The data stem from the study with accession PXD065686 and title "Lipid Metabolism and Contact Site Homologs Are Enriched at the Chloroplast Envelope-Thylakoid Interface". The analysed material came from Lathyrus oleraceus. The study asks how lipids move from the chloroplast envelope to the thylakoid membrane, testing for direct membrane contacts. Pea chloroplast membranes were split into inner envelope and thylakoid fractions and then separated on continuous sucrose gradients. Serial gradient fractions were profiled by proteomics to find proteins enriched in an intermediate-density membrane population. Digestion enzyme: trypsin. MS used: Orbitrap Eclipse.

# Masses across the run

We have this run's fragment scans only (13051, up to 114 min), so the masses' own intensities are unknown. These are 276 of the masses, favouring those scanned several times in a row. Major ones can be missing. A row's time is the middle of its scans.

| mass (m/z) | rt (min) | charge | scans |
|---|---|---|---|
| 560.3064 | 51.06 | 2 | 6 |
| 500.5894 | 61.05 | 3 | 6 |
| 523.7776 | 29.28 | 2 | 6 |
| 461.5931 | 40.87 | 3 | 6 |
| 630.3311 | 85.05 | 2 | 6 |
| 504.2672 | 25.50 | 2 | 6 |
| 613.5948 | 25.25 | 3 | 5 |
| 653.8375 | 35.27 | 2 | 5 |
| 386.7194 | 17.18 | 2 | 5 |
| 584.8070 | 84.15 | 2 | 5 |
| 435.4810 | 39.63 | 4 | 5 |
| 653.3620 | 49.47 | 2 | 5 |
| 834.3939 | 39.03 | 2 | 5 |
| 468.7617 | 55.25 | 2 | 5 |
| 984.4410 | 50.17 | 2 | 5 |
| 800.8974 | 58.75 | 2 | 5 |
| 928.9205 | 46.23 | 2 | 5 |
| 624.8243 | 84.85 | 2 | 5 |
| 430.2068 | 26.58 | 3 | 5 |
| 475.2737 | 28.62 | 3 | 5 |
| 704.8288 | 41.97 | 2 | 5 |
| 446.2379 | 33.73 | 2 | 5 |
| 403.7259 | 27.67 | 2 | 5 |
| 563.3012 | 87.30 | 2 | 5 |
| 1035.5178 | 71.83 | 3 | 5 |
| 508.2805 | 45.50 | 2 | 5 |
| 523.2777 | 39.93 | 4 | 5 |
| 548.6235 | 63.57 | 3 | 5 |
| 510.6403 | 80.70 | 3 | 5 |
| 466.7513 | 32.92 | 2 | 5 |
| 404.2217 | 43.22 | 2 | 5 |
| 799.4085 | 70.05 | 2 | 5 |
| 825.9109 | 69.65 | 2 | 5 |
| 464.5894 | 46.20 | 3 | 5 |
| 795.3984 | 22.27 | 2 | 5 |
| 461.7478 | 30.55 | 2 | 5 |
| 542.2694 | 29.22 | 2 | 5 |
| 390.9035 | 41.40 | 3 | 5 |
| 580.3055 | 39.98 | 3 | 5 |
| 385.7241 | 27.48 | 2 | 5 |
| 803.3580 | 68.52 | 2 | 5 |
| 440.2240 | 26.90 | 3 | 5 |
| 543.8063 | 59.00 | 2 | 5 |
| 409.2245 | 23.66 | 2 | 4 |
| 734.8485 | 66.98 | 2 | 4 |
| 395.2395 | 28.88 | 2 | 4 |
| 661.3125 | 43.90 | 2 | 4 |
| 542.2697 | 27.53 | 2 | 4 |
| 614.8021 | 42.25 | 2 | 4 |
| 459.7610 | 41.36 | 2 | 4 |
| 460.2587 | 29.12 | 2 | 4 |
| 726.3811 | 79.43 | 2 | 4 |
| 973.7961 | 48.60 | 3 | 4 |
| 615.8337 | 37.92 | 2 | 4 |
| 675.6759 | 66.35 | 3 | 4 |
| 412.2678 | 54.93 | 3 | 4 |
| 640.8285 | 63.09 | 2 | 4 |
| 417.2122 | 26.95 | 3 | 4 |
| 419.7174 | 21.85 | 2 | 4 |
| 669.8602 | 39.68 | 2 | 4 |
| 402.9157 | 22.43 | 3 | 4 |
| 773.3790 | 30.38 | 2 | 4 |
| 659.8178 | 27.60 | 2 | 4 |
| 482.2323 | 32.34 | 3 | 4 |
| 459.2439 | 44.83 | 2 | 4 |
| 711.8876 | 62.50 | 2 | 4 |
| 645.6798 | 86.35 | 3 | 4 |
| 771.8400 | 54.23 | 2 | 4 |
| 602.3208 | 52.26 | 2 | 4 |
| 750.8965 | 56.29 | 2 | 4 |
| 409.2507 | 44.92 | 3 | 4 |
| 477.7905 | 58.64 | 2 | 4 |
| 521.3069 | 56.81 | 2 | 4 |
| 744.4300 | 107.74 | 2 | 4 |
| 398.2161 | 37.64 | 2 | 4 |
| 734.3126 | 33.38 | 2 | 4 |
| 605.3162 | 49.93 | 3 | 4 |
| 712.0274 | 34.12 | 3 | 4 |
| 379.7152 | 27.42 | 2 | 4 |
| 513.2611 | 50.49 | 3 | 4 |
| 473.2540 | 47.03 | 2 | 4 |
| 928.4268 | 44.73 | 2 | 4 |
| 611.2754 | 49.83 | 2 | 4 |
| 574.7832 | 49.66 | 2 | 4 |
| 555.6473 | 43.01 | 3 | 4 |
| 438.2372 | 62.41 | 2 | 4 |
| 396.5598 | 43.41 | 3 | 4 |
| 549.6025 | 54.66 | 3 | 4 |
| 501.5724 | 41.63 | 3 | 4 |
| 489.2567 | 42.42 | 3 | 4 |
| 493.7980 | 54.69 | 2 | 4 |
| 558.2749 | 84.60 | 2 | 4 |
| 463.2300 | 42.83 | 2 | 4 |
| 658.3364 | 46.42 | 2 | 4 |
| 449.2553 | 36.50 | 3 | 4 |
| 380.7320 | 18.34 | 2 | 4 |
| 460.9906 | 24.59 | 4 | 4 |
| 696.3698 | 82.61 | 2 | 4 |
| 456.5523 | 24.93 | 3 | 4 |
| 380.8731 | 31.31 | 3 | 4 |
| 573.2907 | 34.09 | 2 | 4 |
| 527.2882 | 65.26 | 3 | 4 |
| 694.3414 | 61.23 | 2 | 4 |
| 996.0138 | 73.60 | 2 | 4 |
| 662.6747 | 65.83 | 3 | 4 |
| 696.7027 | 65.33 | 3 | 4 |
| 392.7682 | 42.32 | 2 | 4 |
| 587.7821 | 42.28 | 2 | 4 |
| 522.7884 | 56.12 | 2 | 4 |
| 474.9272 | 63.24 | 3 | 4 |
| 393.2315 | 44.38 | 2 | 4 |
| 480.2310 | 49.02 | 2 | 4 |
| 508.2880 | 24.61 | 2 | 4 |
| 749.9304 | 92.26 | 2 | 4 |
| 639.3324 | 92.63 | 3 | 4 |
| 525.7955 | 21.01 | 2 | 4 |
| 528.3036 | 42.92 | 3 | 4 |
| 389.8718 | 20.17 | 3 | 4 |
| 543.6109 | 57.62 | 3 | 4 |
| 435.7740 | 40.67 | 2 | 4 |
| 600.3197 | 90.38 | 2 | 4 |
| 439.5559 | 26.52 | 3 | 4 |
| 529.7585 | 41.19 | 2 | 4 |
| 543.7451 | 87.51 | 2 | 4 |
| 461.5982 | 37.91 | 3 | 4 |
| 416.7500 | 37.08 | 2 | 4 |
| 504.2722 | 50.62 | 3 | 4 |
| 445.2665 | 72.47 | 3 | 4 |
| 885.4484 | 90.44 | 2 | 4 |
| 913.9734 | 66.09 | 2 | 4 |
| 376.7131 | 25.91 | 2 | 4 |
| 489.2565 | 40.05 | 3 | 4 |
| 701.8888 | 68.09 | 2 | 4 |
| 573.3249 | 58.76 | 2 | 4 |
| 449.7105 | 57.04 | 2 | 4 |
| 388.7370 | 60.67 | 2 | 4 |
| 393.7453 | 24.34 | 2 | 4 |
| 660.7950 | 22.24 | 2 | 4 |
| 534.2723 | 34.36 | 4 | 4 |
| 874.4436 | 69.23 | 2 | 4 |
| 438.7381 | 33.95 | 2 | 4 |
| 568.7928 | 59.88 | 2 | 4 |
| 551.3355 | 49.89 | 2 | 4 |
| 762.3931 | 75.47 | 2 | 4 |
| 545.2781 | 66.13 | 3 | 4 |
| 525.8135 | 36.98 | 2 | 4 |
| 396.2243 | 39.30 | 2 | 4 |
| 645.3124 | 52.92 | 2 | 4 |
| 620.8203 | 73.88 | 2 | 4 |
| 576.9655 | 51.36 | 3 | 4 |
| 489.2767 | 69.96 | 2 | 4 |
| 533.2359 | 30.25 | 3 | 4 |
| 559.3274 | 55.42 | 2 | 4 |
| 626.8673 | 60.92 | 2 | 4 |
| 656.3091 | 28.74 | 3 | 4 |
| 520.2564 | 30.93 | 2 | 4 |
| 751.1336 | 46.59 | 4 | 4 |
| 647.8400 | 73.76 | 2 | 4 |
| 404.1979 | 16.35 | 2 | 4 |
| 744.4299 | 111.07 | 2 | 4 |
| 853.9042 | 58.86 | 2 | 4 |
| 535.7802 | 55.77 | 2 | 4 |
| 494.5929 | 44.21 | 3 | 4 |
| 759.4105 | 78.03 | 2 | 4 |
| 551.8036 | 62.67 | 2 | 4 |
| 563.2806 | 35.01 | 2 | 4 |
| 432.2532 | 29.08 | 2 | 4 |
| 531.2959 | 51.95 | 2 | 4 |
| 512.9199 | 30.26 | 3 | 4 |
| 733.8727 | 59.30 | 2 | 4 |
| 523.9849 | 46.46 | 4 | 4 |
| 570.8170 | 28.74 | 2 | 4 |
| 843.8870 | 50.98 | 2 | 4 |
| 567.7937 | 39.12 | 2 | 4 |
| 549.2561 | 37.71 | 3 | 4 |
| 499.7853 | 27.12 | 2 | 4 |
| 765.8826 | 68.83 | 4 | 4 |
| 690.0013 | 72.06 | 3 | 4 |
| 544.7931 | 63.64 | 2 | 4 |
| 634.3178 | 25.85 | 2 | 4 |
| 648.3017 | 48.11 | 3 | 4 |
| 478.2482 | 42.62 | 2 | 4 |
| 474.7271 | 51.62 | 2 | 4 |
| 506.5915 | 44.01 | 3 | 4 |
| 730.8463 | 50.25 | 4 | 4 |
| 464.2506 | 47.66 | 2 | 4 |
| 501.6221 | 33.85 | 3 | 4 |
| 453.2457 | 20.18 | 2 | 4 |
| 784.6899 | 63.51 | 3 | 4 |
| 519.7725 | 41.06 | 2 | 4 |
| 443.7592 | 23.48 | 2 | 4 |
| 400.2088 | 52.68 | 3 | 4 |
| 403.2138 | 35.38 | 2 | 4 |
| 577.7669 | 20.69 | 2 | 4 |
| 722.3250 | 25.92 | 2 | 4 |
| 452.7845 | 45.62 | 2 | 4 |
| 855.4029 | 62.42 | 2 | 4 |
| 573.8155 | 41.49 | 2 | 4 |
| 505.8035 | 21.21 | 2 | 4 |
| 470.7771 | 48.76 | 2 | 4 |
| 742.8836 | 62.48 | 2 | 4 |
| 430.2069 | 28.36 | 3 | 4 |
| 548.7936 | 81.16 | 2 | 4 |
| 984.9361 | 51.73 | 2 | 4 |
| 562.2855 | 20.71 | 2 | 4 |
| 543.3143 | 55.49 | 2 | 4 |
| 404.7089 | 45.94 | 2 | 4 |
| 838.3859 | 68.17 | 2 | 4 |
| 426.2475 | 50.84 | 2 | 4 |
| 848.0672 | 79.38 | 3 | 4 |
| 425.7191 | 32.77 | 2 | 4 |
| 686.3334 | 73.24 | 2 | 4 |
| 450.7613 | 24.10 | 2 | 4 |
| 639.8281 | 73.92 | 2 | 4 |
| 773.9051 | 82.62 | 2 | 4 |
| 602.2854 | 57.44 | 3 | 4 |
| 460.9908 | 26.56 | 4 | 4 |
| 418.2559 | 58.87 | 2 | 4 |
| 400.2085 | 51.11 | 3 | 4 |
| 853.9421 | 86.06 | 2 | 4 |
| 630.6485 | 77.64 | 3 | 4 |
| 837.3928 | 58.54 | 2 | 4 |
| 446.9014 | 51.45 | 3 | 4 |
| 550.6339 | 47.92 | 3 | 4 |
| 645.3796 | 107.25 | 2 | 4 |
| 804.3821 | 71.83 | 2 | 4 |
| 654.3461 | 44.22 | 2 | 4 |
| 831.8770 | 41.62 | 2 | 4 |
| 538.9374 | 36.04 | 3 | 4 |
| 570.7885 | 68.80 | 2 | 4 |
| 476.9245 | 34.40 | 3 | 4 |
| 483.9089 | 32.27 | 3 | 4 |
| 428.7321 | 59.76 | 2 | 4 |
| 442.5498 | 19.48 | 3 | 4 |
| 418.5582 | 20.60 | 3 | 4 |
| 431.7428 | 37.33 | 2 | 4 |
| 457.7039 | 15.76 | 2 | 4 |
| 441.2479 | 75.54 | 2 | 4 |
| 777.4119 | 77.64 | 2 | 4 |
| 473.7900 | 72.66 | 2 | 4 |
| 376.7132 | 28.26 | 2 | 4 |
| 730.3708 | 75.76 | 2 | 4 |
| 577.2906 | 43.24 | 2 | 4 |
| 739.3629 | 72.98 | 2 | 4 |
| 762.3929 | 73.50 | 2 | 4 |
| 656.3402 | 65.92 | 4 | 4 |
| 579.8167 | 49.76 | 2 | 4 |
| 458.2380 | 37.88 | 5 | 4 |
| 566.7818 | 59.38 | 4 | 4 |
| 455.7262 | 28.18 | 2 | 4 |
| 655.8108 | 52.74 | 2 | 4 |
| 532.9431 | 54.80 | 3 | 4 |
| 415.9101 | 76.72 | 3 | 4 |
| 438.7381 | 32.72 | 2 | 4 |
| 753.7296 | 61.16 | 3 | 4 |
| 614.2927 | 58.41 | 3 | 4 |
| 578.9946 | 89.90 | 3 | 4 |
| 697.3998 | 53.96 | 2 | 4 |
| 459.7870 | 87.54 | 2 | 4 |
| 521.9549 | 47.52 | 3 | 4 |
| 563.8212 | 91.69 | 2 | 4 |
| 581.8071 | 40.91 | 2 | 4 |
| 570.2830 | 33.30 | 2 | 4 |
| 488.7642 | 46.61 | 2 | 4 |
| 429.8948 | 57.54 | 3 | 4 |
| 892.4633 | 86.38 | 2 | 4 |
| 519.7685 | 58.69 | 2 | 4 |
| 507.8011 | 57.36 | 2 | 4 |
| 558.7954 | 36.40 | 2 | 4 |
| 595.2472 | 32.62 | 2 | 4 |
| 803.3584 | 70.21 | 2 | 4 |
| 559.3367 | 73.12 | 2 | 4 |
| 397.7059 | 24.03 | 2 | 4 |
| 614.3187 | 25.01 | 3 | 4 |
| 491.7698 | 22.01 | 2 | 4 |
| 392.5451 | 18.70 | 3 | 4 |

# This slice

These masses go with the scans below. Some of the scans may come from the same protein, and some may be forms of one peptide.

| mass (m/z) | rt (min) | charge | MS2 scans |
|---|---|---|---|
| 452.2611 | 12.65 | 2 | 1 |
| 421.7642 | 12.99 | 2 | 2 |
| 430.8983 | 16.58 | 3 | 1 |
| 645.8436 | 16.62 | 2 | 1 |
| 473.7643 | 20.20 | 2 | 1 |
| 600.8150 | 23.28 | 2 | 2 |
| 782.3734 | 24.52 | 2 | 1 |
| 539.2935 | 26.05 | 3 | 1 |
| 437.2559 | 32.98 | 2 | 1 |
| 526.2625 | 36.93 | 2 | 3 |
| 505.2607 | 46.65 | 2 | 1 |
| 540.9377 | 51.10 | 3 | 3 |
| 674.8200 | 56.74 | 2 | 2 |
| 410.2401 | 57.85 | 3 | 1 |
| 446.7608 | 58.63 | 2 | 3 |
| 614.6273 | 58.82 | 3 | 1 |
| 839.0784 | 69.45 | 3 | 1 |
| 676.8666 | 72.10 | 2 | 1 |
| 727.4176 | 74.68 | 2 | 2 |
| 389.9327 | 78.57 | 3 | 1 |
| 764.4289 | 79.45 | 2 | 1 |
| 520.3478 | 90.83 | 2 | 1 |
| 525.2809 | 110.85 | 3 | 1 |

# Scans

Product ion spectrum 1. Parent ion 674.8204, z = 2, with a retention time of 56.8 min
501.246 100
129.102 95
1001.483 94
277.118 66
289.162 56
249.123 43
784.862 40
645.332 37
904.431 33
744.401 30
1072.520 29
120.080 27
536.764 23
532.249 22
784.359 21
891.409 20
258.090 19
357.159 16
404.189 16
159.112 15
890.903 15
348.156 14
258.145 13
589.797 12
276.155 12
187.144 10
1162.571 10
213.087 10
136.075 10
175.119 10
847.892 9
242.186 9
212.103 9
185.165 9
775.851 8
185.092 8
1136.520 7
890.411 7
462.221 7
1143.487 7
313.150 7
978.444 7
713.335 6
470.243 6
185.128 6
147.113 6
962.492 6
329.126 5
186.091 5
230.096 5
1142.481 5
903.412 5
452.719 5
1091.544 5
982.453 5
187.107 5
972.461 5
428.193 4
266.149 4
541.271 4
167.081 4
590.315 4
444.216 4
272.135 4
Proposed peptide: FEAPC[Carbamidomethyl]VLQN[Deamidated]NR
Reliability: 99%
Fragment ions:
m/z 120.08: imm. F
m/z 175.12: y1
m/z 230.10: int. PC[Carbamidomethyl]-CO
m/z 249.12: a2
m/z 258.09: int. PC[Carbamidomethyl]
m/z 272.14: y2-NH3
m/z 277.12: b2
m/z 289.16: y2
m/z 329.13: int. APC[Carbamidomethyl]
m/z 348.16: b3
m/z 357.16: int. PC[Carbamidomethyl]V
m/z 404.19: y3
m/z 428.19: int. APC[Carbamidomethyl]V
m/z 452.72: y7++
m/z 470.24: int. PC[Carbamidomethyl]VL
m/z 501.25: y8++
m/z 532.25: y4
m/z 536.76: y9++
m/z 645.33: y5
m/z 744.40: y6
m/z 904.43: y7
m/z 1001.48: y8
m/z 1072.52: y9

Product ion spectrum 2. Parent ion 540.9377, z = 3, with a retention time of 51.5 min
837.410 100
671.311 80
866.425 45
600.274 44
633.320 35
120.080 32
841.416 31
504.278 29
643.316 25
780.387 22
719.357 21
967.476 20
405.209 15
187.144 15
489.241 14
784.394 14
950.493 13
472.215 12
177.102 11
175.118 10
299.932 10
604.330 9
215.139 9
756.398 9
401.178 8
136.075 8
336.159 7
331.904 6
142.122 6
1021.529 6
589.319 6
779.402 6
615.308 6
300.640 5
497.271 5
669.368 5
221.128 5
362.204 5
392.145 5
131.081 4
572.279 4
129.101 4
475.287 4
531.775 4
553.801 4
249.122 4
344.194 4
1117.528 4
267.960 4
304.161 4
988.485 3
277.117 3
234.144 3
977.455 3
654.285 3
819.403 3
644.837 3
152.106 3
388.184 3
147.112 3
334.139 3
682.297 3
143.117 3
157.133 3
Proposed peptide: REDAQALGFEVTER
Reliability: 99%
Fragment ions:
m/z 120.08: imm. F
m/z 175.12: y1
m/z 249.12: int. FE-CO
m/z 277.12: int. FE
m/z 300.64: b5++
m/z 304.16: y2
m/z 334.14: int. GFE
m/z 336.16: b6++
m/z 388.18: y3-NH3
m/z 401.18: b3
m/z 405.21: y3
m/z 472.22: b4
m/z 504.28: y4
m/z 572.28: a5
m/z 600.27: b5
m/z 615.31: y5-H2O
m/z 633.32: y5
m/z 643.32: a6
m/z 654.29: b6-NH3
m/z 671.31: b6
m/z 756.40: a7
m/z 780.39: y6
m/z 784.39: b7
m/z 819.40: y7-H2O
m/z 837.41: y7
m/z 841.42: b8
m/z 950.49: y8
m/z 988.49: b9
m/z 1021.53: y9
m/z 1117.53: b10

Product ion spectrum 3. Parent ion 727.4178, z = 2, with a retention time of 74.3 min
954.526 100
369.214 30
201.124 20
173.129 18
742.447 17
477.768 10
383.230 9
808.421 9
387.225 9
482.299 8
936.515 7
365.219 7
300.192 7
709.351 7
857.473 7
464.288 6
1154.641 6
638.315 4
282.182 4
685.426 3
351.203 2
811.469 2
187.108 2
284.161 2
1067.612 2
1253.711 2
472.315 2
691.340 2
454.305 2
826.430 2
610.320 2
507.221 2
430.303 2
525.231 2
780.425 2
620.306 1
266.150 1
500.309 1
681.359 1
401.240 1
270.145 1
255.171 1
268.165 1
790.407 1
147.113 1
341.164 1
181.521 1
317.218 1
Proposed peptide: no confident match

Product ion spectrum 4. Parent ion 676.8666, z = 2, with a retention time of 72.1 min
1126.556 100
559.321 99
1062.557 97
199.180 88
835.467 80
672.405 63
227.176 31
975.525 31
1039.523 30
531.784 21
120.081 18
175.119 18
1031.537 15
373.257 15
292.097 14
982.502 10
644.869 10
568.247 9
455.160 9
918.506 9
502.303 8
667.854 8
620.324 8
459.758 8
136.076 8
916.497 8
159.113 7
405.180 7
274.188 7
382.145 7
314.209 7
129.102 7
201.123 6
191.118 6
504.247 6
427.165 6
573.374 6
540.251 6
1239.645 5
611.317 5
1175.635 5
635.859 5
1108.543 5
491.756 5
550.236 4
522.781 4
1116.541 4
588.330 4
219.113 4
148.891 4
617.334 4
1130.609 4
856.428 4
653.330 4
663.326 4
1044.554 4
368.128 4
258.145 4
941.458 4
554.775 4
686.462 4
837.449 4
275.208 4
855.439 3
Proposed peptide: LLSGM[Oxidation]YLGEVVR
Reliability: 98%
Fragment ions:
m/z 136.08: imm. Y
m/z 175.12: y1
m/z 199.18: a2
m/z 201.12: int. LS
m/z 227.18: b2
m/z 258.15: int. LSG
m/z 274.19: y2
m/z 292.10: int. SGM[Oxidation]
m/z 314.21: b3
m/z 368.13: int. GM[Oxidation]Y
m/z 373.26: y3
m/z 405.18: int. LSGM[Oxidation]
m/z 455.16: int. SGM[Oxidation]Y
m/z 459.76: y8-CH4SO++
m/z 491.76: y8++
m/z 502.30: y4
m/z 554.78: y10-H2O++
m/z 559.32: y5
m/z 611.32: y11-H2O++
m/z 617.33: b6-CH4SO
m/z 620.32: y11++
m/z 644.87: parent-CH4SO++
m/z 667.85: parent-H2O++
m/z 672.41: y6
m/z 835.47: y7
m/z 918.51: y8-CH4SO
m/z 975.53: y9-CH4SO
m/z 982.50: y8
m/z 1039.52: y9
m/z 1062.56: y10-CH4SO
m/z 1108.54: y10-H2O
m/z 1126.56: y10
m/z 1175.64: y11-CH4SO
m/z 1239.65: y11

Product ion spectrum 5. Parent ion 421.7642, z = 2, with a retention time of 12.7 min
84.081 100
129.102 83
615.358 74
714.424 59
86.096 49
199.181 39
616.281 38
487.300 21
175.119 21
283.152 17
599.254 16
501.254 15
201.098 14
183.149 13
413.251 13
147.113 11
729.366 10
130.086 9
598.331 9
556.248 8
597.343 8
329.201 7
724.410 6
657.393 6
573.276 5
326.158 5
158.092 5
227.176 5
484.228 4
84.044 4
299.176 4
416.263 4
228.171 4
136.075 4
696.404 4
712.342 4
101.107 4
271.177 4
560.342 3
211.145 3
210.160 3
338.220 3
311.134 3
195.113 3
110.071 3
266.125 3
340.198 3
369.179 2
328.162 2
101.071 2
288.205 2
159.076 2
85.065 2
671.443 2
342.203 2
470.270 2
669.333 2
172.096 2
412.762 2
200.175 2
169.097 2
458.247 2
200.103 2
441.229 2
Proposed peptide: KVQAQLR
Reliability: 99%
Fragment ions:
m/z 84.04: imm. Q-NH3
m/z 84.08: imm. K-NH3
m/z 86.10: imm. L/I
m/z 101.07: imm. Q
m/z 101.11: a1
m/z 158.09: y1-NH3
m/z 175.12: y1
m/z 200.18: a2
m/z 210.16: b2-H2O
m/z 211.15: b2-NH3
m/z 228.17: b2
m/z 271.18: y2-NH3
m/z 288.21: y2
m/z 328.16: int. QAQ
m/z 338.22: b3-H2O
m/z 412.76: parent-H2O++
m/z 413.25: parent-NH3++
m/z 416.26: y3
m/z 470.27: y4-NH3
m/z 487.30: y4
m/z 598.33: y5-NH3
m/z 615.36: y5
m/z 714.42: y6

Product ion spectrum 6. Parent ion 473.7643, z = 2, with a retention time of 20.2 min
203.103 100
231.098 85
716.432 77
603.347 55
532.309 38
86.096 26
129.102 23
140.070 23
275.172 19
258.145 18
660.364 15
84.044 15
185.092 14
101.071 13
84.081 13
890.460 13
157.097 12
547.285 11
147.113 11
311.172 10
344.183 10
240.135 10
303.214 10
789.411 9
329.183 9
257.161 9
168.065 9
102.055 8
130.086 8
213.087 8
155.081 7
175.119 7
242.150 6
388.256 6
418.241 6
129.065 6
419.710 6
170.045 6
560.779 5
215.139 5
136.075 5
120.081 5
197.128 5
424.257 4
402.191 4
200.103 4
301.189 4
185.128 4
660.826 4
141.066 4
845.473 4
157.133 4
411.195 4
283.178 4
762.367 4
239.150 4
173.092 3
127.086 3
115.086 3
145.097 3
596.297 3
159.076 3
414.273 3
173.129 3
Proposed peptide: TELAGSIQK
Reliability: 99%
Fragment ions:
m/z 84.04: imm. E-H2O
m/z 84.08: imm. K-NH3
m/z 86.10: imm. L/I
m/z 101.07: imm. Q
m/z 102.06: imm. E
m/z 129.07: int. AG
m/z 129.10: y1-H2O
m/z 130.09: y1-NH3
m/z 147.11: y1
m/z 157.13: int. LA-CO
m/z 185.13: int. LA
m/z 203.10: a2
m/z 213.09: b2-H2O
m/z 231.10: b2
m/z 242.15: int. IQ
m/z 257.16: y2-H2O
m/z 258.15: y2-NH3
m/z 275.17: y2
m/z 311.17: int. SIQ-H2O
m/z 329.18: int. SIQ
m/z 344.18: b3
m/z 388.26: y3
m/z 532.31: y5
m/z 603.35: y6
m/z 716.43: y7
m/z 845.47: y8
Another precursor seems to contribute: VGAATETELEDRK [z=3] - b2 157.10, y2 303.21, y3 418.24, y4 547.29, y5 660.36, y6 789.41, y7 890.46

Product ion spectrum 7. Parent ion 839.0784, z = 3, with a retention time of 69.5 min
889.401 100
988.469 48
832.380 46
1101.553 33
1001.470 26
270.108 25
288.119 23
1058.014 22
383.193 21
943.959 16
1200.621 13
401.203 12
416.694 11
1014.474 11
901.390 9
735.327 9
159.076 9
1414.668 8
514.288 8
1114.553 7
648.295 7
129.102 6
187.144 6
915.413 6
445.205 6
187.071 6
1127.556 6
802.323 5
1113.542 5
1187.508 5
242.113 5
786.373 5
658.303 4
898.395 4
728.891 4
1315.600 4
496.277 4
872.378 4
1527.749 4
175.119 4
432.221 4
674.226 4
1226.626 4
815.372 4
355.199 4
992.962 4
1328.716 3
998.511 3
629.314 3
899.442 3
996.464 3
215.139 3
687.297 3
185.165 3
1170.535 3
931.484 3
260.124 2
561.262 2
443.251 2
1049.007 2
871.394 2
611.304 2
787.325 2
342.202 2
Proposed peptide: DATLLDGEEDQKVLVGPSSEQER
Reliability: 99%
Fragment ions:
m/z 159.08: a2
m/z 175.12: y1
m/z 187.07: b2
m/z 187.14: int. TL-CO
m/z 215.14: int. TL
m/z 242.11: int. GPS
m/z 260.12: a3
m/z 270.11: b3-H2O
m/z 288.12: b3
m/z 342.20: int. LLD
m/z 383.19: b4-H2O
m/z 401.20: b4
m/z 416.69: y7++
m/z 432.22: y3
m/z 443.25: int. TLLD
m/z 445.21: y8++
m/z 496.28: b5-H2O
m/z 514.29: b5
m/z 561.26: y4
m/z 611.30: b6-H2O
m/z 629.31: b6
m/z 648.30: y5
m/z 658.30: b12++
m/z 728.89: y13++
m/z 735.33: y6
m/z 815.37: b8
m/z 832.38: y7
m/z 871.39: y8-H2O
m/z 872.38: y8-NH3
m/z 889.40: y8
m/z 943.96: y17++
m/z 988.47: y9
m/z 992.96: y18-NH3++
m/z 1001.47: y18++
m/z 1049.01: y19-H2O++
m/z 1058.01: y19++
m/z 1101.55: y10
m/z 1114.55: y20++
m/z 1187.51: b11
m/z 1200.62: y11
m/z 1315.60: b12
m/z 1328.72: y12
m/z 1414.67: b13
m/z 1527.75: b14

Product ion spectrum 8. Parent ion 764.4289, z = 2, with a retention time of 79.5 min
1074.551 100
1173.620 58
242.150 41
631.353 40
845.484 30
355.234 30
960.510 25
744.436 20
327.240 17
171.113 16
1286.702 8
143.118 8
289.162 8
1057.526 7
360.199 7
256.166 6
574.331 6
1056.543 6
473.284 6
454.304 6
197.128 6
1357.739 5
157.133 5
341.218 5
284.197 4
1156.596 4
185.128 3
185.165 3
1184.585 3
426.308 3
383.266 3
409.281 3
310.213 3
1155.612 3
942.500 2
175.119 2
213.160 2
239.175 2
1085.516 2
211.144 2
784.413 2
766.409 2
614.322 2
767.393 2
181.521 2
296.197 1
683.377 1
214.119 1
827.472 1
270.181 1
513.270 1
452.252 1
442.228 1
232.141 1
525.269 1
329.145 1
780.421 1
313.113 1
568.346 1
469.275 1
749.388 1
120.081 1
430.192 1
Proposed peptide: VAALVNDTIGTLAGGR
Reliability: 99%
Fragment ions:
m/z 143.12: a2
m/z 157.13: int. AL-CO
m/z 171.11: b2
m/z 175.12: y1
m/z 185.13: int. AL
m/z 185.17: int. LV-CO
m/z 213.16: int. LV
m/z 214.12: int. VN
m/z 232.14: y2
m/z 242.15: b3
m/z 256.17: int. AAL
m/z 284.20: int. ALV
m/z 289.16: y3
m/z 327.24: a4
m/z 329.15: int. VND
m/z 355.23: b4
m/z 360.20: y4
m/z 426.31: a5
m/z 430.19: int. VNDT
m/z 442.23: int. LVND
m/z 454.30: b5
m/z 473.28: y5
m/z 568.35: b6
m/z 574.33: y6
m/z 614.32: y7-NH3
m/z 631.35: y7
m/z 683.38: b7
m/z 744.44: y8
m/z 766.41: b8-H2O
m/z 767.39: b8-NH3
m/z 784.41: b8
m/z 827.47: y9-H2O
m/z 845.48: y9
m/z 942.50: y10-H2O
m/z 960.51: y10
m/z 1056.54: y11-H2O
m/z 1057.53: y11-NH3
m/z 1074.55: y11
m/z 1155.61: y12-H2O
m/z 1156.60: y12-NH3
m/z 1173.62: y12
m/z 1286.70: y13
m/z 1357.74: y14

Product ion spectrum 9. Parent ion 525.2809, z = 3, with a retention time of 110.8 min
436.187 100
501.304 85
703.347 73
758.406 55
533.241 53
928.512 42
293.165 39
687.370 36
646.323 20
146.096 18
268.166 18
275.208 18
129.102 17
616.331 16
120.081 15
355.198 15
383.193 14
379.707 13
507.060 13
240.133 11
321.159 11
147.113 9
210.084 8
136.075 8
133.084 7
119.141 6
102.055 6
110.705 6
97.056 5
Proposed peptide: unidentified

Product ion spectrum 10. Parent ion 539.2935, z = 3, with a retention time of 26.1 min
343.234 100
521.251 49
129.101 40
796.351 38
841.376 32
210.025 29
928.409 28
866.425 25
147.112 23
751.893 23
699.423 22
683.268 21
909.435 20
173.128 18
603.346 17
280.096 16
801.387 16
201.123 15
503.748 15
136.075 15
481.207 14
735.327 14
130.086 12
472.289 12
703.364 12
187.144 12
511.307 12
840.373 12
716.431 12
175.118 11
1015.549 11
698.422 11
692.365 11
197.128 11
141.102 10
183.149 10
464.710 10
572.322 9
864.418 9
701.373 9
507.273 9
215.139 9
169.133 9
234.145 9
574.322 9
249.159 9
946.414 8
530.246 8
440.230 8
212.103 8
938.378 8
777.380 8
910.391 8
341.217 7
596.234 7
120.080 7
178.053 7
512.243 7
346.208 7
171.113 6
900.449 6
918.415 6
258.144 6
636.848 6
Proposed peptide: LTEEKNNAIQQISK
Reliability: 99%
Fragment ions:
m/z 129.10: y1-H2O
m/z 130.09: y1-NH3
m/z 147.11: y1
m/z 187.14: a2
m/z 197.13: b2-H2O
m/z 215.14: b2
m/z 234.15: y2
m/z 507.27: b9++
m/z 572.32: y10++
m/z 603.35: y5
m/z 636.85: y11++
m/z 692.37: y12-H2O++
m/z 698.42: y6-H2O
m/z 701.37: y12++
m/z 716.43: y6
m/z 751.89: y13++
m/z 900.45: b8
m/z 1015.55: y9

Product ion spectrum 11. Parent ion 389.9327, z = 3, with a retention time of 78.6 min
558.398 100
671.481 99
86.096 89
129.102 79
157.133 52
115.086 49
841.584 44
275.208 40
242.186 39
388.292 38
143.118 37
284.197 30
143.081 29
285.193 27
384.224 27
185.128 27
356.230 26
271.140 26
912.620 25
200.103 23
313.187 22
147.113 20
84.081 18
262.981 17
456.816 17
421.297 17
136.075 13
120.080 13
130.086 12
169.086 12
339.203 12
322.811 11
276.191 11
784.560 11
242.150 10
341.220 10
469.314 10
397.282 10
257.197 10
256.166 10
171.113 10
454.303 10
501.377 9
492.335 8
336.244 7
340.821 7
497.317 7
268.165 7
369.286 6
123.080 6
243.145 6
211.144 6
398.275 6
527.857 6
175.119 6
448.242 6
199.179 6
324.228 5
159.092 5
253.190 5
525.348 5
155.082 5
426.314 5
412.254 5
Proposed peptide: LAAAGILGILKK
Reliability: 99%
Fragment ions:
m/z 84.08: imm. K-NH3
m/z 86.10: imm. L/I
m/z 115.09: int. AA-CO
m/z 129.10: y1-H2O
m/z 130.09: y1-NH3
m/z 143.08: int. AA
m/z 143.12: int. GI-CO
m/z 147.11: y1
m/z 157.13: a2
m/z 171.11: int. GI
m/z 185.13: b2
m/z 200.10: int. AAG
m/z 242.15: int. AGI
m/z 242.19: int. LK
m/z 256.17: b3
m/z 257.20: y2-H2O
m/z 271.14: int. AAAG
m/z 275.21: y2
m/z 284.20: int. GIL
m/z 313.19: int. AAGI
m/z 336.24: y6++
m/z 341.22: int. GILG
m/z 356.23: a5
m/z 384.22: b5
m/z 388.29: y3
m/z 397.28: int. ILGI
m/z 421.30: y8++
m/z 456.82: y9++
m/z 492.34: y10++
m/z 501.38: y4
m/z 527.86: y11++
m/z 558.40: y5
m/z 671.48: y6
m/z 784.56: y7
m/z 841.58: y8
m/z 912.62: y9

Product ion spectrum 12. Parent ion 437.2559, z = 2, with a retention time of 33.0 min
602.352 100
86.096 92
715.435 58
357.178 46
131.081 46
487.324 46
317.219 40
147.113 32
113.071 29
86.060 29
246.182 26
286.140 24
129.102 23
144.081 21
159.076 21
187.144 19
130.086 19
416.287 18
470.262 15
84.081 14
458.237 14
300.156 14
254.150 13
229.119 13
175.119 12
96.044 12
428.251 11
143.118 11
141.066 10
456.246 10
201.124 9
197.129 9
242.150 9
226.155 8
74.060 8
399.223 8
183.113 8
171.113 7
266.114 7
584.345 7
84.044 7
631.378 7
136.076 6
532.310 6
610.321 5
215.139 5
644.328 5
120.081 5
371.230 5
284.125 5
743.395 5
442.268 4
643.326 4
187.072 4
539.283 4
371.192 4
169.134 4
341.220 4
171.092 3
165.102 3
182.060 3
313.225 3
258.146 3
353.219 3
Proposed peptide: GTLDAVAVK
Reliability: 99%
Fragment ions:
m/z 74.06: imm. T
m/z 84.08: imm. K-NH3
m/z 86.10: imm. L/I
m/z 129.10: y1-H2O
m/z 130.09: y1-NH3
m/z 131.08: a2
m/z 141.07: b2-H2O
m/z 143.12: int. AV-CO
m/z 147.11: y1
m/z 159.08: b2
m/z 171.11: int. AV
m/z 187.07: int. DA
m/z 187.14: int. TL-CO
m/z 197.13: int. TL-H2O
m/z 201.12: int. LD-CO
m/z 215.14: int. TL
m/z 229.12: int. LD
m/z 242.15: int. AVA
m/z 246.18: y2
m/z 254.15: b3-H2O
m/z 286.14: int. DAV
m/z 300.16: int. LDA
m/z 317.22: y3
m/z 341.22: int. AVAV
m/z 357.18: int. DAVA
m/z 399.22: int. LDAV
m/z 416.29: y4
m/z 428.25: parent-H2O++
m/z 487.32: y5
m/z 539.28: b6-H2O
m/z 584.35: y6-H2O
m/z 602.35: y6
m/z 610.32: b7-H2O
m/z 715.44: y7

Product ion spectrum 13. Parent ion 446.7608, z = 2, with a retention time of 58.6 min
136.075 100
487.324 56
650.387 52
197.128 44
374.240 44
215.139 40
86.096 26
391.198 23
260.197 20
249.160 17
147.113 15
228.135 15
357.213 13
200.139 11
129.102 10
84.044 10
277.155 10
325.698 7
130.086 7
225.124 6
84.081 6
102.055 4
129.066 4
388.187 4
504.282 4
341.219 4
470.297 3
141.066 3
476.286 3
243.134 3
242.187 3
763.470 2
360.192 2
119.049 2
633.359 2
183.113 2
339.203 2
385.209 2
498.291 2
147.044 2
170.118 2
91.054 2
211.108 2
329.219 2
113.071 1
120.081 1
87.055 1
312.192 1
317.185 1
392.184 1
Proposed peptide: ELYLNLK
Reliability: 99%
Fragment ions:
m/z 84.04: imm. E-H2O
m/z 84.08: imm. K-NH3
m/z 86.10: imm. L/I
m/z 87.06: imm. N
m/z 102.06: a1
m/z 129.10: y1-H2O
m/z 130.09: y1-NH3
m/z 136.08: imm. Y
m/z 147.11: y1
m/z 200.14: int. LN-CO
m/z 215.14: a2
m/z 225.12: b2-H2O
m/z 228.14: int. LN
m/z 242.19: y2-H2O
m/z 243.13: b2
m/z 249.16: int. LY-CO
m/z 260.20: y2
m/z 277.16: int. LY
m/z 317.19: y5-NH3++
m/z 325.70: y5++
m/z 341.22: int. LNL
m/z 357.21: y3-NH3
m/z 374.24: y3
m/z 388.19: b3-H2O
m/z 391.20: int. YLN
m/z 470.30: y4-NH3
m/z 487.32: y4
m/z 504.28: int. LYLN
m/z 633.36: y5-NH3
m/z 650.39: y5
m/z 763.47: y6

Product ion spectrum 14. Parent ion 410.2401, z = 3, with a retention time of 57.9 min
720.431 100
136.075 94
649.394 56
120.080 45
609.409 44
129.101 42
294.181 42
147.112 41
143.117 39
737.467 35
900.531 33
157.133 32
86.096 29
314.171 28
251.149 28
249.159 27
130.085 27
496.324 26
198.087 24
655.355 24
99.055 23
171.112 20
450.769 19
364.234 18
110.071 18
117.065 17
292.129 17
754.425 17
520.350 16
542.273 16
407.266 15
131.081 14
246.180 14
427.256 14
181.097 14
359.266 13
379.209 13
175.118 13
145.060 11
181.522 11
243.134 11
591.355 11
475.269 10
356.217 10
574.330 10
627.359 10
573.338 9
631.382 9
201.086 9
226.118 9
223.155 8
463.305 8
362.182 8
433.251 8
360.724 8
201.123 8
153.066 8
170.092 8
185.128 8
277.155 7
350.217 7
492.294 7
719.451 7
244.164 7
Proposed peptide: GSALYQLHLVK
Reliability: 99%
Fragment ions:
m/z 86.10: imm. L/I
m/z 110.07: imm. H
m/z 117.07: a2
m/z 129.10: y1-H2O
m/z 130.09: y1-NH3
m/z 136.08: imm. Y
m/z 145.06: b2
m/z 147.11: y1
m/z 157.13: int. AL-CO
m/z 185.13: int. AL
m/z 198.09: b3-H2O
m/z 223.16: int. LH-CO
m/z 246.18: y2
m/z 249.16: int. LY-CO
m/z 251.15: int. LH
m/z 277.16: int. LY
m/z 292.13: int. YQ
m/z 350.22: int. HLV
m/z 359.27: y3
m/z 360.72: y6-NH3++
m/z 364.23: int. LHL
m/z 379.21: int. QLH
m/z 450.77: y7++
m/z 463.31: int. LHLV
m/z 492.29: int. QLHL
m/z 496.32: y4
m/z 542.27: int. YQLH
m/z 609.41: y5
m/z 737.47: y6
m/z 900.53: y7
Another precursor seems to contribute: VAELLFK [z=2] - b2 171.11, y2 294.18, y3 407.27, y4 520.35, y5 649.39, y6 720.43

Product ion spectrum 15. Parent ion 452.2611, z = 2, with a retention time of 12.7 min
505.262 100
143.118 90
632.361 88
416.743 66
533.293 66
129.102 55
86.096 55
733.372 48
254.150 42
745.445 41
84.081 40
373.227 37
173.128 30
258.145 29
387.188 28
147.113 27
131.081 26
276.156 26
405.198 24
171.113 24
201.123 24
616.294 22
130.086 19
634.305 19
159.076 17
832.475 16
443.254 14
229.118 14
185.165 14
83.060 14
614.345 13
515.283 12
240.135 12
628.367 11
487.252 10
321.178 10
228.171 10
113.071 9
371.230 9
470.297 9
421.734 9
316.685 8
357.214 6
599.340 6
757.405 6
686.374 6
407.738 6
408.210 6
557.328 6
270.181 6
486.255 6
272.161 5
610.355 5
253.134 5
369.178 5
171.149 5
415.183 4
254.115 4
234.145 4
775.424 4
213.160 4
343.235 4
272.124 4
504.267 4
Proposed peptide: ASLVKEEK
Reliability: 99%
Fragment ions:
m/z 84.08: imm. K-NH3
m/z 86.10: imm. L/I
m/z 129.10: y1-H2O
m/z 130.09: y1-NH3
m/z 131.08: a2
m/z 147.11: y1
m/z 159.08: b2
m/z 173.13: int. SL-CO
m/z 185.17: int. LV-CO
m/z 201.12: int. SL
m/z 213.16: int. LV
m/z 228.17: int. VK
m/z 254.15: b3-H2O
m/z 258.15: y2-H2O
m/z 272.16: b3
m/z 276.16: y2
m/z 316.69: y5++
m/z 343.24: a4
m/z 357.21: int. VKE
m/z 371.23: b4
m/z 373.23: y6++
m/z 387.19: y3-H2O
m/z 405.20: y3
m/z 407.74: y7-H2O++
m/z 416.74: y7++
m/z 443.25: parent-H2O++
m/z 470.30: int. LVKE
m/z 486.26: int. VKEE
m/z 515.28: y4-H2O
m/z 533.29: y4
m/z 610.36: b6-H2O
m/z 614.35: y5-H2O
m/z 628.37: b6
m/z 632.36: y5
m/z 745.45: y6
m/z 757.41: b7
m/z 832.48: y7
Another precursor seems to contribute: AVVEPSSSK [z=2] - b2 171.11, y2 234.15, b3 270.18, y3 321.18, y4 408.21, y5 505.26, y6 634.31, y7 733.37

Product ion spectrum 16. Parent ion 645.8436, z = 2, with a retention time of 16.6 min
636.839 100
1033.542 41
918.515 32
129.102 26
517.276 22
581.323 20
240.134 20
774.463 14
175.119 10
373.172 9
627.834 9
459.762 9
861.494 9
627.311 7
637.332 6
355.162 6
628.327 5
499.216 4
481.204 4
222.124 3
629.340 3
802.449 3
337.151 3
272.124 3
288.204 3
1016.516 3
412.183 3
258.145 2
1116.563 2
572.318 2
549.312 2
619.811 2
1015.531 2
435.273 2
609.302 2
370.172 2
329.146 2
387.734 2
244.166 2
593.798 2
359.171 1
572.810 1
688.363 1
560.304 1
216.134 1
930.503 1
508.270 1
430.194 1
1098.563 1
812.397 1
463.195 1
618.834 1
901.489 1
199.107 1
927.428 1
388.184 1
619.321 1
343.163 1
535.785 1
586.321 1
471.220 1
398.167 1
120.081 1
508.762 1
Proposed peptide: EKDGSKPNFLR
Reliability: 99%
Fragment ions:
m/z 120.08: imm. F
m/z 175.12: y1
m/z 216.13: int. SK
m/z 240.13: b2-H2O
m/z 258.15: b2
m/z 288.20: y2
m/z 355.16: b3-H2O
m/z 359.17: int. PNF
m/z 373.17: b3
m/z 387.73: y6++
m/z 388.18: int. KDGS
m/z 412.18: b4-H2O
m/z 430.19: b4
m/z 435.27: y3
m/z 459.76: y8++
m/z 499.22: b5-H2O
m/z 508.27: y9-H2O++
m/z 508.76: y9-NH3++
m/z 517.28: y9++
m/z 549.31: y4
m/z 572.32: y10-H2O++
m/z 572.81: y10-NH3++
m/z 581.32: y10++
m/z 627.31: b6-H2O
m/z 629.34: y5-NH3
m/z 636.84: parent-H2O++
m/z 637.33: parent-NH3++
m/z 774.46: y6
m/z 861.49: y7
m/z 901.49: y8-NH3
m/z 918.52: y8
m/z 1015.53: y9-H2O
m/z 1016.52: y9-NH3
m/z 1033.54: y9
m/z 1098.56: b10-H2O
m/z 1116.56: b10

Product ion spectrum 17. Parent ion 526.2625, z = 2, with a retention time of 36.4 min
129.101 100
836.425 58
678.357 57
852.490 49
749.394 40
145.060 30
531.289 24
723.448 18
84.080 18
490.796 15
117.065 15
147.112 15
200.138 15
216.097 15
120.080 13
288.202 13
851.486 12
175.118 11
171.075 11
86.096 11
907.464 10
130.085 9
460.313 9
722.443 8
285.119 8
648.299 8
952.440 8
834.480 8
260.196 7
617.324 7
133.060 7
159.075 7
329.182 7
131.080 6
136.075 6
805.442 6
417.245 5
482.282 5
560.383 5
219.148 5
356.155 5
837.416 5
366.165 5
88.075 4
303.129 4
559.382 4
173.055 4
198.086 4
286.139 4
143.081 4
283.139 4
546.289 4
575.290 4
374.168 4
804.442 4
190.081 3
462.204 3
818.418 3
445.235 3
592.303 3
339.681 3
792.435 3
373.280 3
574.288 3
Proposed peptide: SGASAFNELR
Reliability: 99%
Fragment ions:
m/z 86.10: imm. L/I
m/z 117.07: a2
m/z 120.08: imm. F
m/z 131.08: int. AS-CO
m/z 145.06: b2
m/z 159.08: int. AS
m/z 175.12: y1
m/z 198.09: b3-H2O
m/z 216.10: b3
m/z 285.12: b4-H2O
m/z 288.20: y2
m/z 303.13: b4
m/z 339.68: y5++
m/z 356.16: b5-H2O
m/z 374.17: b5
m/z 417.25: y3
m/z 531.29: y4
m/z 678.36: y5
m/z 749.39: y6
m/z 818.42: y7-H2O
m/z 836.43: y7
m/z 907.46: y8
Another precursor seems to contribute: AKEYVSLLK [z=2] - y1 147.11, b2 200.14, y2 260.20, b3 329.18, y3 373.28, y4 460.31, y5 559.38, y6 722.44, y7 851.49

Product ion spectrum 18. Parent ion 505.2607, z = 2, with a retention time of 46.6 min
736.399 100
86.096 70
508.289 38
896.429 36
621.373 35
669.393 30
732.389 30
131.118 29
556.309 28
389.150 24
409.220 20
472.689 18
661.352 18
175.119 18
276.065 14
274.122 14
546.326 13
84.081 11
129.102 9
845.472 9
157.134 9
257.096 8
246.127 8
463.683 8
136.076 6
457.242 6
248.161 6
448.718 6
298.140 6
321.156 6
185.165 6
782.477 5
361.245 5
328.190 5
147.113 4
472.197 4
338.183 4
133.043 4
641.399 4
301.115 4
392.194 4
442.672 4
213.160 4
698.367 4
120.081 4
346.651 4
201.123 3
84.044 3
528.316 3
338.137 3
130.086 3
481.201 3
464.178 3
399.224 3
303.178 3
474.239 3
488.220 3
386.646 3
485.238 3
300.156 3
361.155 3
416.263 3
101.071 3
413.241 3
Proposed peptide: LC[Carbamidomethyl]DIVAYR
Reliability: 99%
Fragment ions:
m/z 86.10: imm. L/I
m/z 133.04: imm. C(cam)
m/z 136.08: imm. Y
m/z 175.12: y1
m/z 185.17: int. IV-CO
m/z 213.16: int. IV
m/z 246.13: a2
m/z 274.12: b2
m/z 276.07: int. C[Carbamidomethyl]D
m/z 321.16: y2-NH3
m/z 328.19: int. DIV
m/z 338.18: y2
m/z 361.16: a3
m/z 389.15: b3
m/z 392.19: y3-NH3
m/z 399.22: int. DIVA
m/z 409.22: y3
m/z 448.72: y7++
m/z 488.22: int. C[Carbamidomethyl]DIV
m/z 508.29: y4
m/z 621.37: y5
m/z 736.40: y6
m/z 896.43: y7
Another precursor seems to contribute: KQAEVLLADGQLTK [z=3] - y1 147.11, y2 248.16, y3 361.25, b4 457.24, y5 546.33, b5 556.31, y6 661.35, b6 669.39, y7 732.39, b7 782.48, y8 845.47

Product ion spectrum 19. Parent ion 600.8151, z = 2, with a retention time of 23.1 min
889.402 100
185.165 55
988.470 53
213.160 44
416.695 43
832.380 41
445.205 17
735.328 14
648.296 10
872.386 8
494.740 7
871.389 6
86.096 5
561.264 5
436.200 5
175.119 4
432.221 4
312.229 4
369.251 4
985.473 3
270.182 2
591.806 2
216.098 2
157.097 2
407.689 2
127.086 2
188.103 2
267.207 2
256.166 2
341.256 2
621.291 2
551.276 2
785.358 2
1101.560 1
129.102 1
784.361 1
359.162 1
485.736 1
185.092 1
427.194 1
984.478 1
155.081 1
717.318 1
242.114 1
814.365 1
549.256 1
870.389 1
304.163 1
Compared with scan 7, the neutral mass is about 1314.60 Da lighter. Shared peaks include scan 7's y5, y6, y7, y7++, y8, y8++, y9 and y10.
Proposed peptide: VLVGPSSEQER
Reliability: 99%
Fragment ions:
m/z 86.10: imm. L/I
m/z 127.09: int. GP-CO
m/z 129.10: int. VG-CO
m/z 155.08: int. GP
m/z 157.10: int. VG
m/z 175.12: y1
m/z 185.09: int. PS
m/z 185.17: a2
m/z 213.16: b2
m/z 242.11: int. GPS
m/z 270.18: int. LVG
m/z 304.16: y2
m/z 312.23: b3
m/z 341.26: a4
m/z 359.16: y6-H2O++
m/z 369.25: b4
m/z 407.69: y7-H2O++
m/z 416.70: y7++
m/z 432.22: y3
m/z 436.20: y8-H2O++
m/z 445.21: y8++
m/z 485.74: y9-H2O++
m/z 494.74: y9++
m/z 561.26: y4
m/z 591.81: parent-H2O++
m/z 648.30: y5
m/z 717.32: y6-H2O
m/z 735.33: y6
m/z 814.37: y7-H2O
m/z 832.38: y7
m/z 871.39: y8-H2O
m/z 889.40: y8
m/z 988.47: y9
m/z 1101.56: y10

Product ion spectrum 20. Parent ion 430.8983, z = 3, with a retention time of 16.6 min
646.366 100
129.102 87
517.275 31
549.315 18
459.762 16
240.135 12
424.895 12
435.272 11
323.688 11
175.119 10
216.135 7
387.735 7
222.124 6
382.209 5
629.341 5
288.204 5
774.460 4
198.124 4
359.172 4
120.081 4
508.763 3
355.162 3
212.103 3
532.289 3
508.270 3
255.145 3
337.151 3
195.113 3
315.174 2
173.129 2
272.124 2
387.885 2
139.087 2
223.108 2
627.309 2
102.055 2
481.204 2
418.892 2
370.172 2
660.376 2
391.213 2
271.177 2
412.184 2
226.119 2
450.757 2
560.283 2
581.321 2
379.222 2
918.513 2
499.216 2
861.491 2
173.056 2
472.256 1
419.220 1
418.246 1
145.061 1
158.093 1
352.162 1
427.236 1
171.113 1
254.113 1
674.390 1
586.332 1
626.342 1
Same neutral mass as scan 16, at another charge and at about the same time. Shared peaks include that scan's y4, y6, y6++, y7, y8, y8++, y9++ and y10++.
Proposed peptide: EKDGSKPNFLR
Reliability: 99%
Fragment ions:
m/z 102.06: a1
m/z 120.08: imm. F
m/z 145.06: int. GS
m/z 158.09: y1-NH3
m/z 173.06: int. DG
m/z 175.12: y1
m/z 198.12: int. SK-H2O
m/z 212.10: int. PN
m/z 216.14: int. SK
m/z 240.14: b2-H2O
m/z 271.18: y2-NH3
m/z 288.20: y2
m/z 315.17: y5-NH3++
m/z 323.69: y5++
m/z 355.16: b3-H2O
m/z 359.17: int. PNF
m/z 379.22: y6-NH3++
m/z 387.74: y6++
m/z 387.89: y10+++
m/z 412.18: b4-H2O
m/z 418.25: y3-NH3
m/z 424.90: parent-H2O+++
m/z 435.27: y3
m/z 450.76: y8-H2O++
m/z 459.76: y8++
m/z 472.26: int. PNFL
m/z 499.22: b5-H2O
m/z 508.27: y9-H2O++
m/z 508.76: y9-NH3++
m/z 517.28: y9++
m/z 532.29: y4-NH3
m/z 549.32: y4
m/z 581.32: y10++
m/z 627.31: b6-H2O
m/z 629.34: y5-NH3
m/z 646.37: y5
m/z 774.46: y6
m/z 861.49: y7
m/z 918.51: y8

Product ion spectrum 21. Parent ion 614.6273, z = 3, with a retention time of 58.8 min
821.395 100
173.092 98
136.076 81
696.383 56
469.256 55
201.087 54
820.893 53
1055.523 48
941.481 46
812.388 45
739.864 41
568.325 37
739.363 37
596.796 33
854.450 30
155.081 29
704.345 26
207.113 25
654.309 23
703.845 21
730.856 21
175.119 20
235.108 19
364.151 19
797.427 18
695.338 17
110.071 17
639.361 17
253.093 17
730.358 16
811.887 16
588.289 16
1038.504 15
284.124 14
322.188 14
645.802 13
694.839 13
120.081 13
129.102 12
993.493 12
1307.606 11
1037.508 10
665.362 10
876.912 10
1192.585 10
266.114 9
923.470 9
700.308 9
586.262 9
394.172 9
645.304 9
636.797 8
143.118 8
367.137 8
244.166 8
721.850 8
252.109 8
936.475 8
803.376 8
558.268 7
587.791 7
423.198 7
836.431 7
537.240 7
Proposed peptide: no reliable match
Part of the spectrum fits: AEYAVDHNSGTGAVFFR [z=3] - y1 175.12, b2 201.09, y2 322.19, b3 364.15, y3 469.26, y4 568.33, y5 639.36, y6 696.38, y7 797.43, y8 854.45, y9 941.48, y10 1055.52, y11 1192.59, y12 1307.61

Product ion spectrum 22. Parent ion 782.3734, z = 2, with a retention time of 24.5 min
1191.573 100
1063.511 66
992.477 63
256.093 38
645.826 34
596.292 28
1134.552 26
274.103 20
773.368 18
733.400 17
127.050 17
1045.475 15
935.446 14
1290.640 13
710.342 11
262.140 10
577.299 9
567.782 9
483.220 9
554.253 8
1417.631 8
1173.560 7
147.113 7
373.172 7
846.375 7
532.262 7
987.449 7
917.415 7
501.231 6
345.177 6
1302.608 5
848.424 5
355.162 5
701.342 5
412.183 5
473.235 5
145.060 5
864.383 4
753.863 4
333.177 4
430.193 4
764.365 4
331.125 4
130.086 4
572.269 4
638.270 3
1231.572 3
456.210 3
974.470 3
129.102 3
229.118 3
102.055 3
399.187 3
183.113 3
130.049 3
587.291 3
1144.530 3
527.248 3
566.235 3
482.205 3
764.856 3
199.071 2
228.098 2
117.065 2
Proposed peptide: GSEVGAAGSDRPFADK
Reliability: 99%
Fragment ions:
m/z 102.06: imm. E
m/z 117.07: a2
m/z 127.05: b2-H2O
m/z 129.10: y1-H2O
m/z 130.09: y1-NH3
m/z 145.06: b2
m/z 147.11: y1
m/z 229.12: int. EV
m/z 256.09: b3-H2O
m/z 262.14: y2
m/z 274.10: b3
m/z 331.13: int. AGSD
m/z 333.18: y3
m/z 345.18: a4
m/z 355.16: b4-H2O
m/z 373.17: b4
m/z 412.18: b5-H2O
m/z 430.19: b5
m/z 473.24: a6
m/z 483.22: b6-H2O
m/z 501.23: b6
m/z 532.26: y10++
m/z 554.25: b7-H2O
m/z 567.78: y11++
m/z 572.27: b7
m/z 577.30: y5
m/z 587.29: y12-H2O++
m/z 596.29: y12++
m/z 645.83: y13++
m/z 701.34: y14-H2O++
m/z 710.34: y14++
m/z 733.40: y6
m/z 753.86: y15++
m/z 773.37: parent-H2O++
m/z 848.42: y7
m/z 974.47: y9-H2O
m/z 987.45: b11
m/z 992.48: y9
m/z 1063.51: y10
m/z 1134.55: y11
m/z 1173.56: y12-H2O
m/z 1191.57: y12
m/z 1231.57: b13
m/z 1290.64: y13
m/z 1302.61: b14
m/z 1417.63: b15

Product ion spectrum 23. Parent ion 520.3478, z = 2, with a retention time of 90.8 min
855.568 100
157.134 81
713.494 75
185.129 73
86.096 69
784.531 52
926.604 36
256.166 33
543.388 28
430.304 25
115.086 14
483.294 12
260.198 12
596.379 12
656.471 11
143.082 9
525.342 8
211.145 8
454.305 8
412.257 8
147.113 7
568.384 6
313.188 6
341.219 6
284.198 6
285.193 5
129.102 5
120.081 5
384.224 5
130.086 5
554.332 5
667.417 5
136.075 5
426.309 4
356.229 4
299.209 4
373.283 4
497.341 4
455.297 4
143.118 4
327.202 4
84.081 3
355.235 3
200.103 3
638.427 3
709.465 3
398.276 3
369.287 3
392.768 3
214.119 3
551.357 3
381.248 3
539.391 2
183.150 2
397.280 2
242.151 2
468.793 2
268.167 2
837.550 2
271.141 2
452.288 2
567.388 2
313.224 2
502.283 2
Compared with scan 11, the neutral mass is about 128.10 Da lighter. Shared peaks include that scan's b2, b3, b5 and y1. Moved by the same mass: that scan's y3 to 260.20 (y2 here), y4 to 373.28 (y3 here), y5 to 430.30 (y4 here), y6 to 543.39 (y5 here), y7 to 656.47 (y6 here).
Proposed peptide: LAAAGILGILK
Reliability: 99%
Fragment ions:
m/z 84.08: imm. K-NH3
m/z 86.10: imm. L/I
m/z 115.09: int. AA-CO
m/z 129.10: y1-H2O
m/z 130.09: y1-NH3
m/z 143.08: int. AA
m/z 147.11: y1
m/z 157.13: a2
m/z 185.13: b2
m/z 200.10: int. AAG
m/z 214.12: int. AAA
m/z 242.15: int. AGI
m/z 256.17: b3
m/z 260.20: y2
m/z 271.14: int. AAAG
m/z 284.20: int. GIL
m/z 299.21: a4
m/z 313.19: int. AAGI
m/z 327.20: b4
m/z 341.22: int. GILG
m/z 355.24: int. AGIL
m/z 356.23: a5
m/z 373.28: y3
m/z 384.22: b5
m/z 392.77: y8++
m/z 397.28: int. ILGI
m/z 430.30: y4
m/z 455.30: y10-NH3++
m/z 543.39: y5
m/z 656.47: y6
m/z 667.42: b8
m/z 713.49: y7
m/z 784.53: y8
m/z 855.57: y9
m/z 926.60: y10

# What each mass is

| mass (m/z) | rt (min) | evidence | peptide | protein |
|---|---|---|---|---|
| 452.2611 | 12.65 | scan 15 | ASLVKEEK | Rho termination factor-like N-terminal domain-containing protein (A0A9D5A4I8) |
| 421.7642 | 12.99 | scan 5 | KVQAQLR | Rho termination factor-like N-terminal domain-containing protein (A0A9D5A4I8) |
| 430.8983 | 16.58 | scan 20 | EKDGSKPNFLR | TIC55 |
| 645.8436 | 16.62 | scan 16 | EKDGSKPNFLR | TIC55 |
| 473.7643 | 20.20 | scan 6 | TELAGSIQK | MDH |
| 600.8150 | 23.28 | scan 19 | VLVGPSSEQER | TIC55 |
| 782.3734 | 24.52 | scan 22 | GSEVGAAGSDRPFADK | Homogentisate phytyltransferase 2 (A0A9D4W552) |
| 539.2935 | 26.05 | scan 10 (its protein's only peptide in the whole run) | LTEEKNNAIQQISK | Vesicle-associated protein 1-2 (A0A9D4XCE5) (rests on one peptide) |
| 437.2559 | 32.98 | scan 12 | GTLDAVAVK | Methyltransferase type 11 domain-containing protein (A0A9D4W147) |
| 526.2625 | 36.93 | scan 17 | SGASAFNELR | ABC transporter B member 25 (A0A9D4Y885) |
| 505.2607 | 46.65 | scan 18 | LC[Carbamidomethyl]DIVAYR | Phosphotransferase (A0A9D4VGX1) |
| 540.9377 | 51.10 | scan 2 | REDAQALGFEVTER | TIC55 |
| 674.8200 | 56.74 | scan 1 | FEAPC[Carbamidomethyl]VLQN[Deamidated]NR | TIC55 |
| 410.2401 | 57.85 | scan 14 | GSALYQLHLVK | Variant 2, Protein NEOXANTHIN-DEFICIENT 1 (A0A9D5BDR4) |
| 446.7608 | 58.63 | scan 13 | ELYLNLK | TIC55 |
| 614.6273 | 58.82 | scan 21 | unknown | - |
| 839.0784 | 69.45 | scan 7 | DATLLDGEEDQKVLVGPSSEQER | TIC55 |
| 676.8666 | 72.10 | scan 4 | LLSGM[Oxidation]YLGEVVR | Phosphotransferase (A0A9D4VGX1) |
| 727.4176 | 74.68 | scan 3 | unknown | - |
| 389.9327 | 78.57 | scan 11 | LAAAGILGILKK | Phosphotransferase (A0A9D4VGX1) |
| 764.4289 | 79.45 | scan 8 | VAALVNDTIGTLAGGR | Phosphotransferase (A0A9D4VGX1) |
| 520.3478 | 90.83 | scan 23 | LAAAGILGILK | Phosphotransferase (A0A9D4VGX1) |
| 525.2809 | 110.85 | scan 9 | unknown | - |

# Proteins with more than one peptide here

- Scans 1, 2, 7, 13, 16, 19 and 20: 6 peptides of Protein TIC 55, chloroplastic (TIC55, O49931). These scans cover residues 66-88, 271-284, 296-317 and 397-403 of its 553 residues.
- Scans 4, 8, 11, 18 and 23: 5 peptides of Phosphotransferase (KIW84_070475, A0A9D4VGX1). These scans cover residues 224-239, 317-328, 398-405 and 409-420 of its 498 residues.
- Scans 5 and 15: 2 peptides of Rho termination factor-like N-terminal domain-containing protein (KIW84_061499, A0A9D5A4I8). These scans cover residues 139-145 and 148-155 of its 374 residues.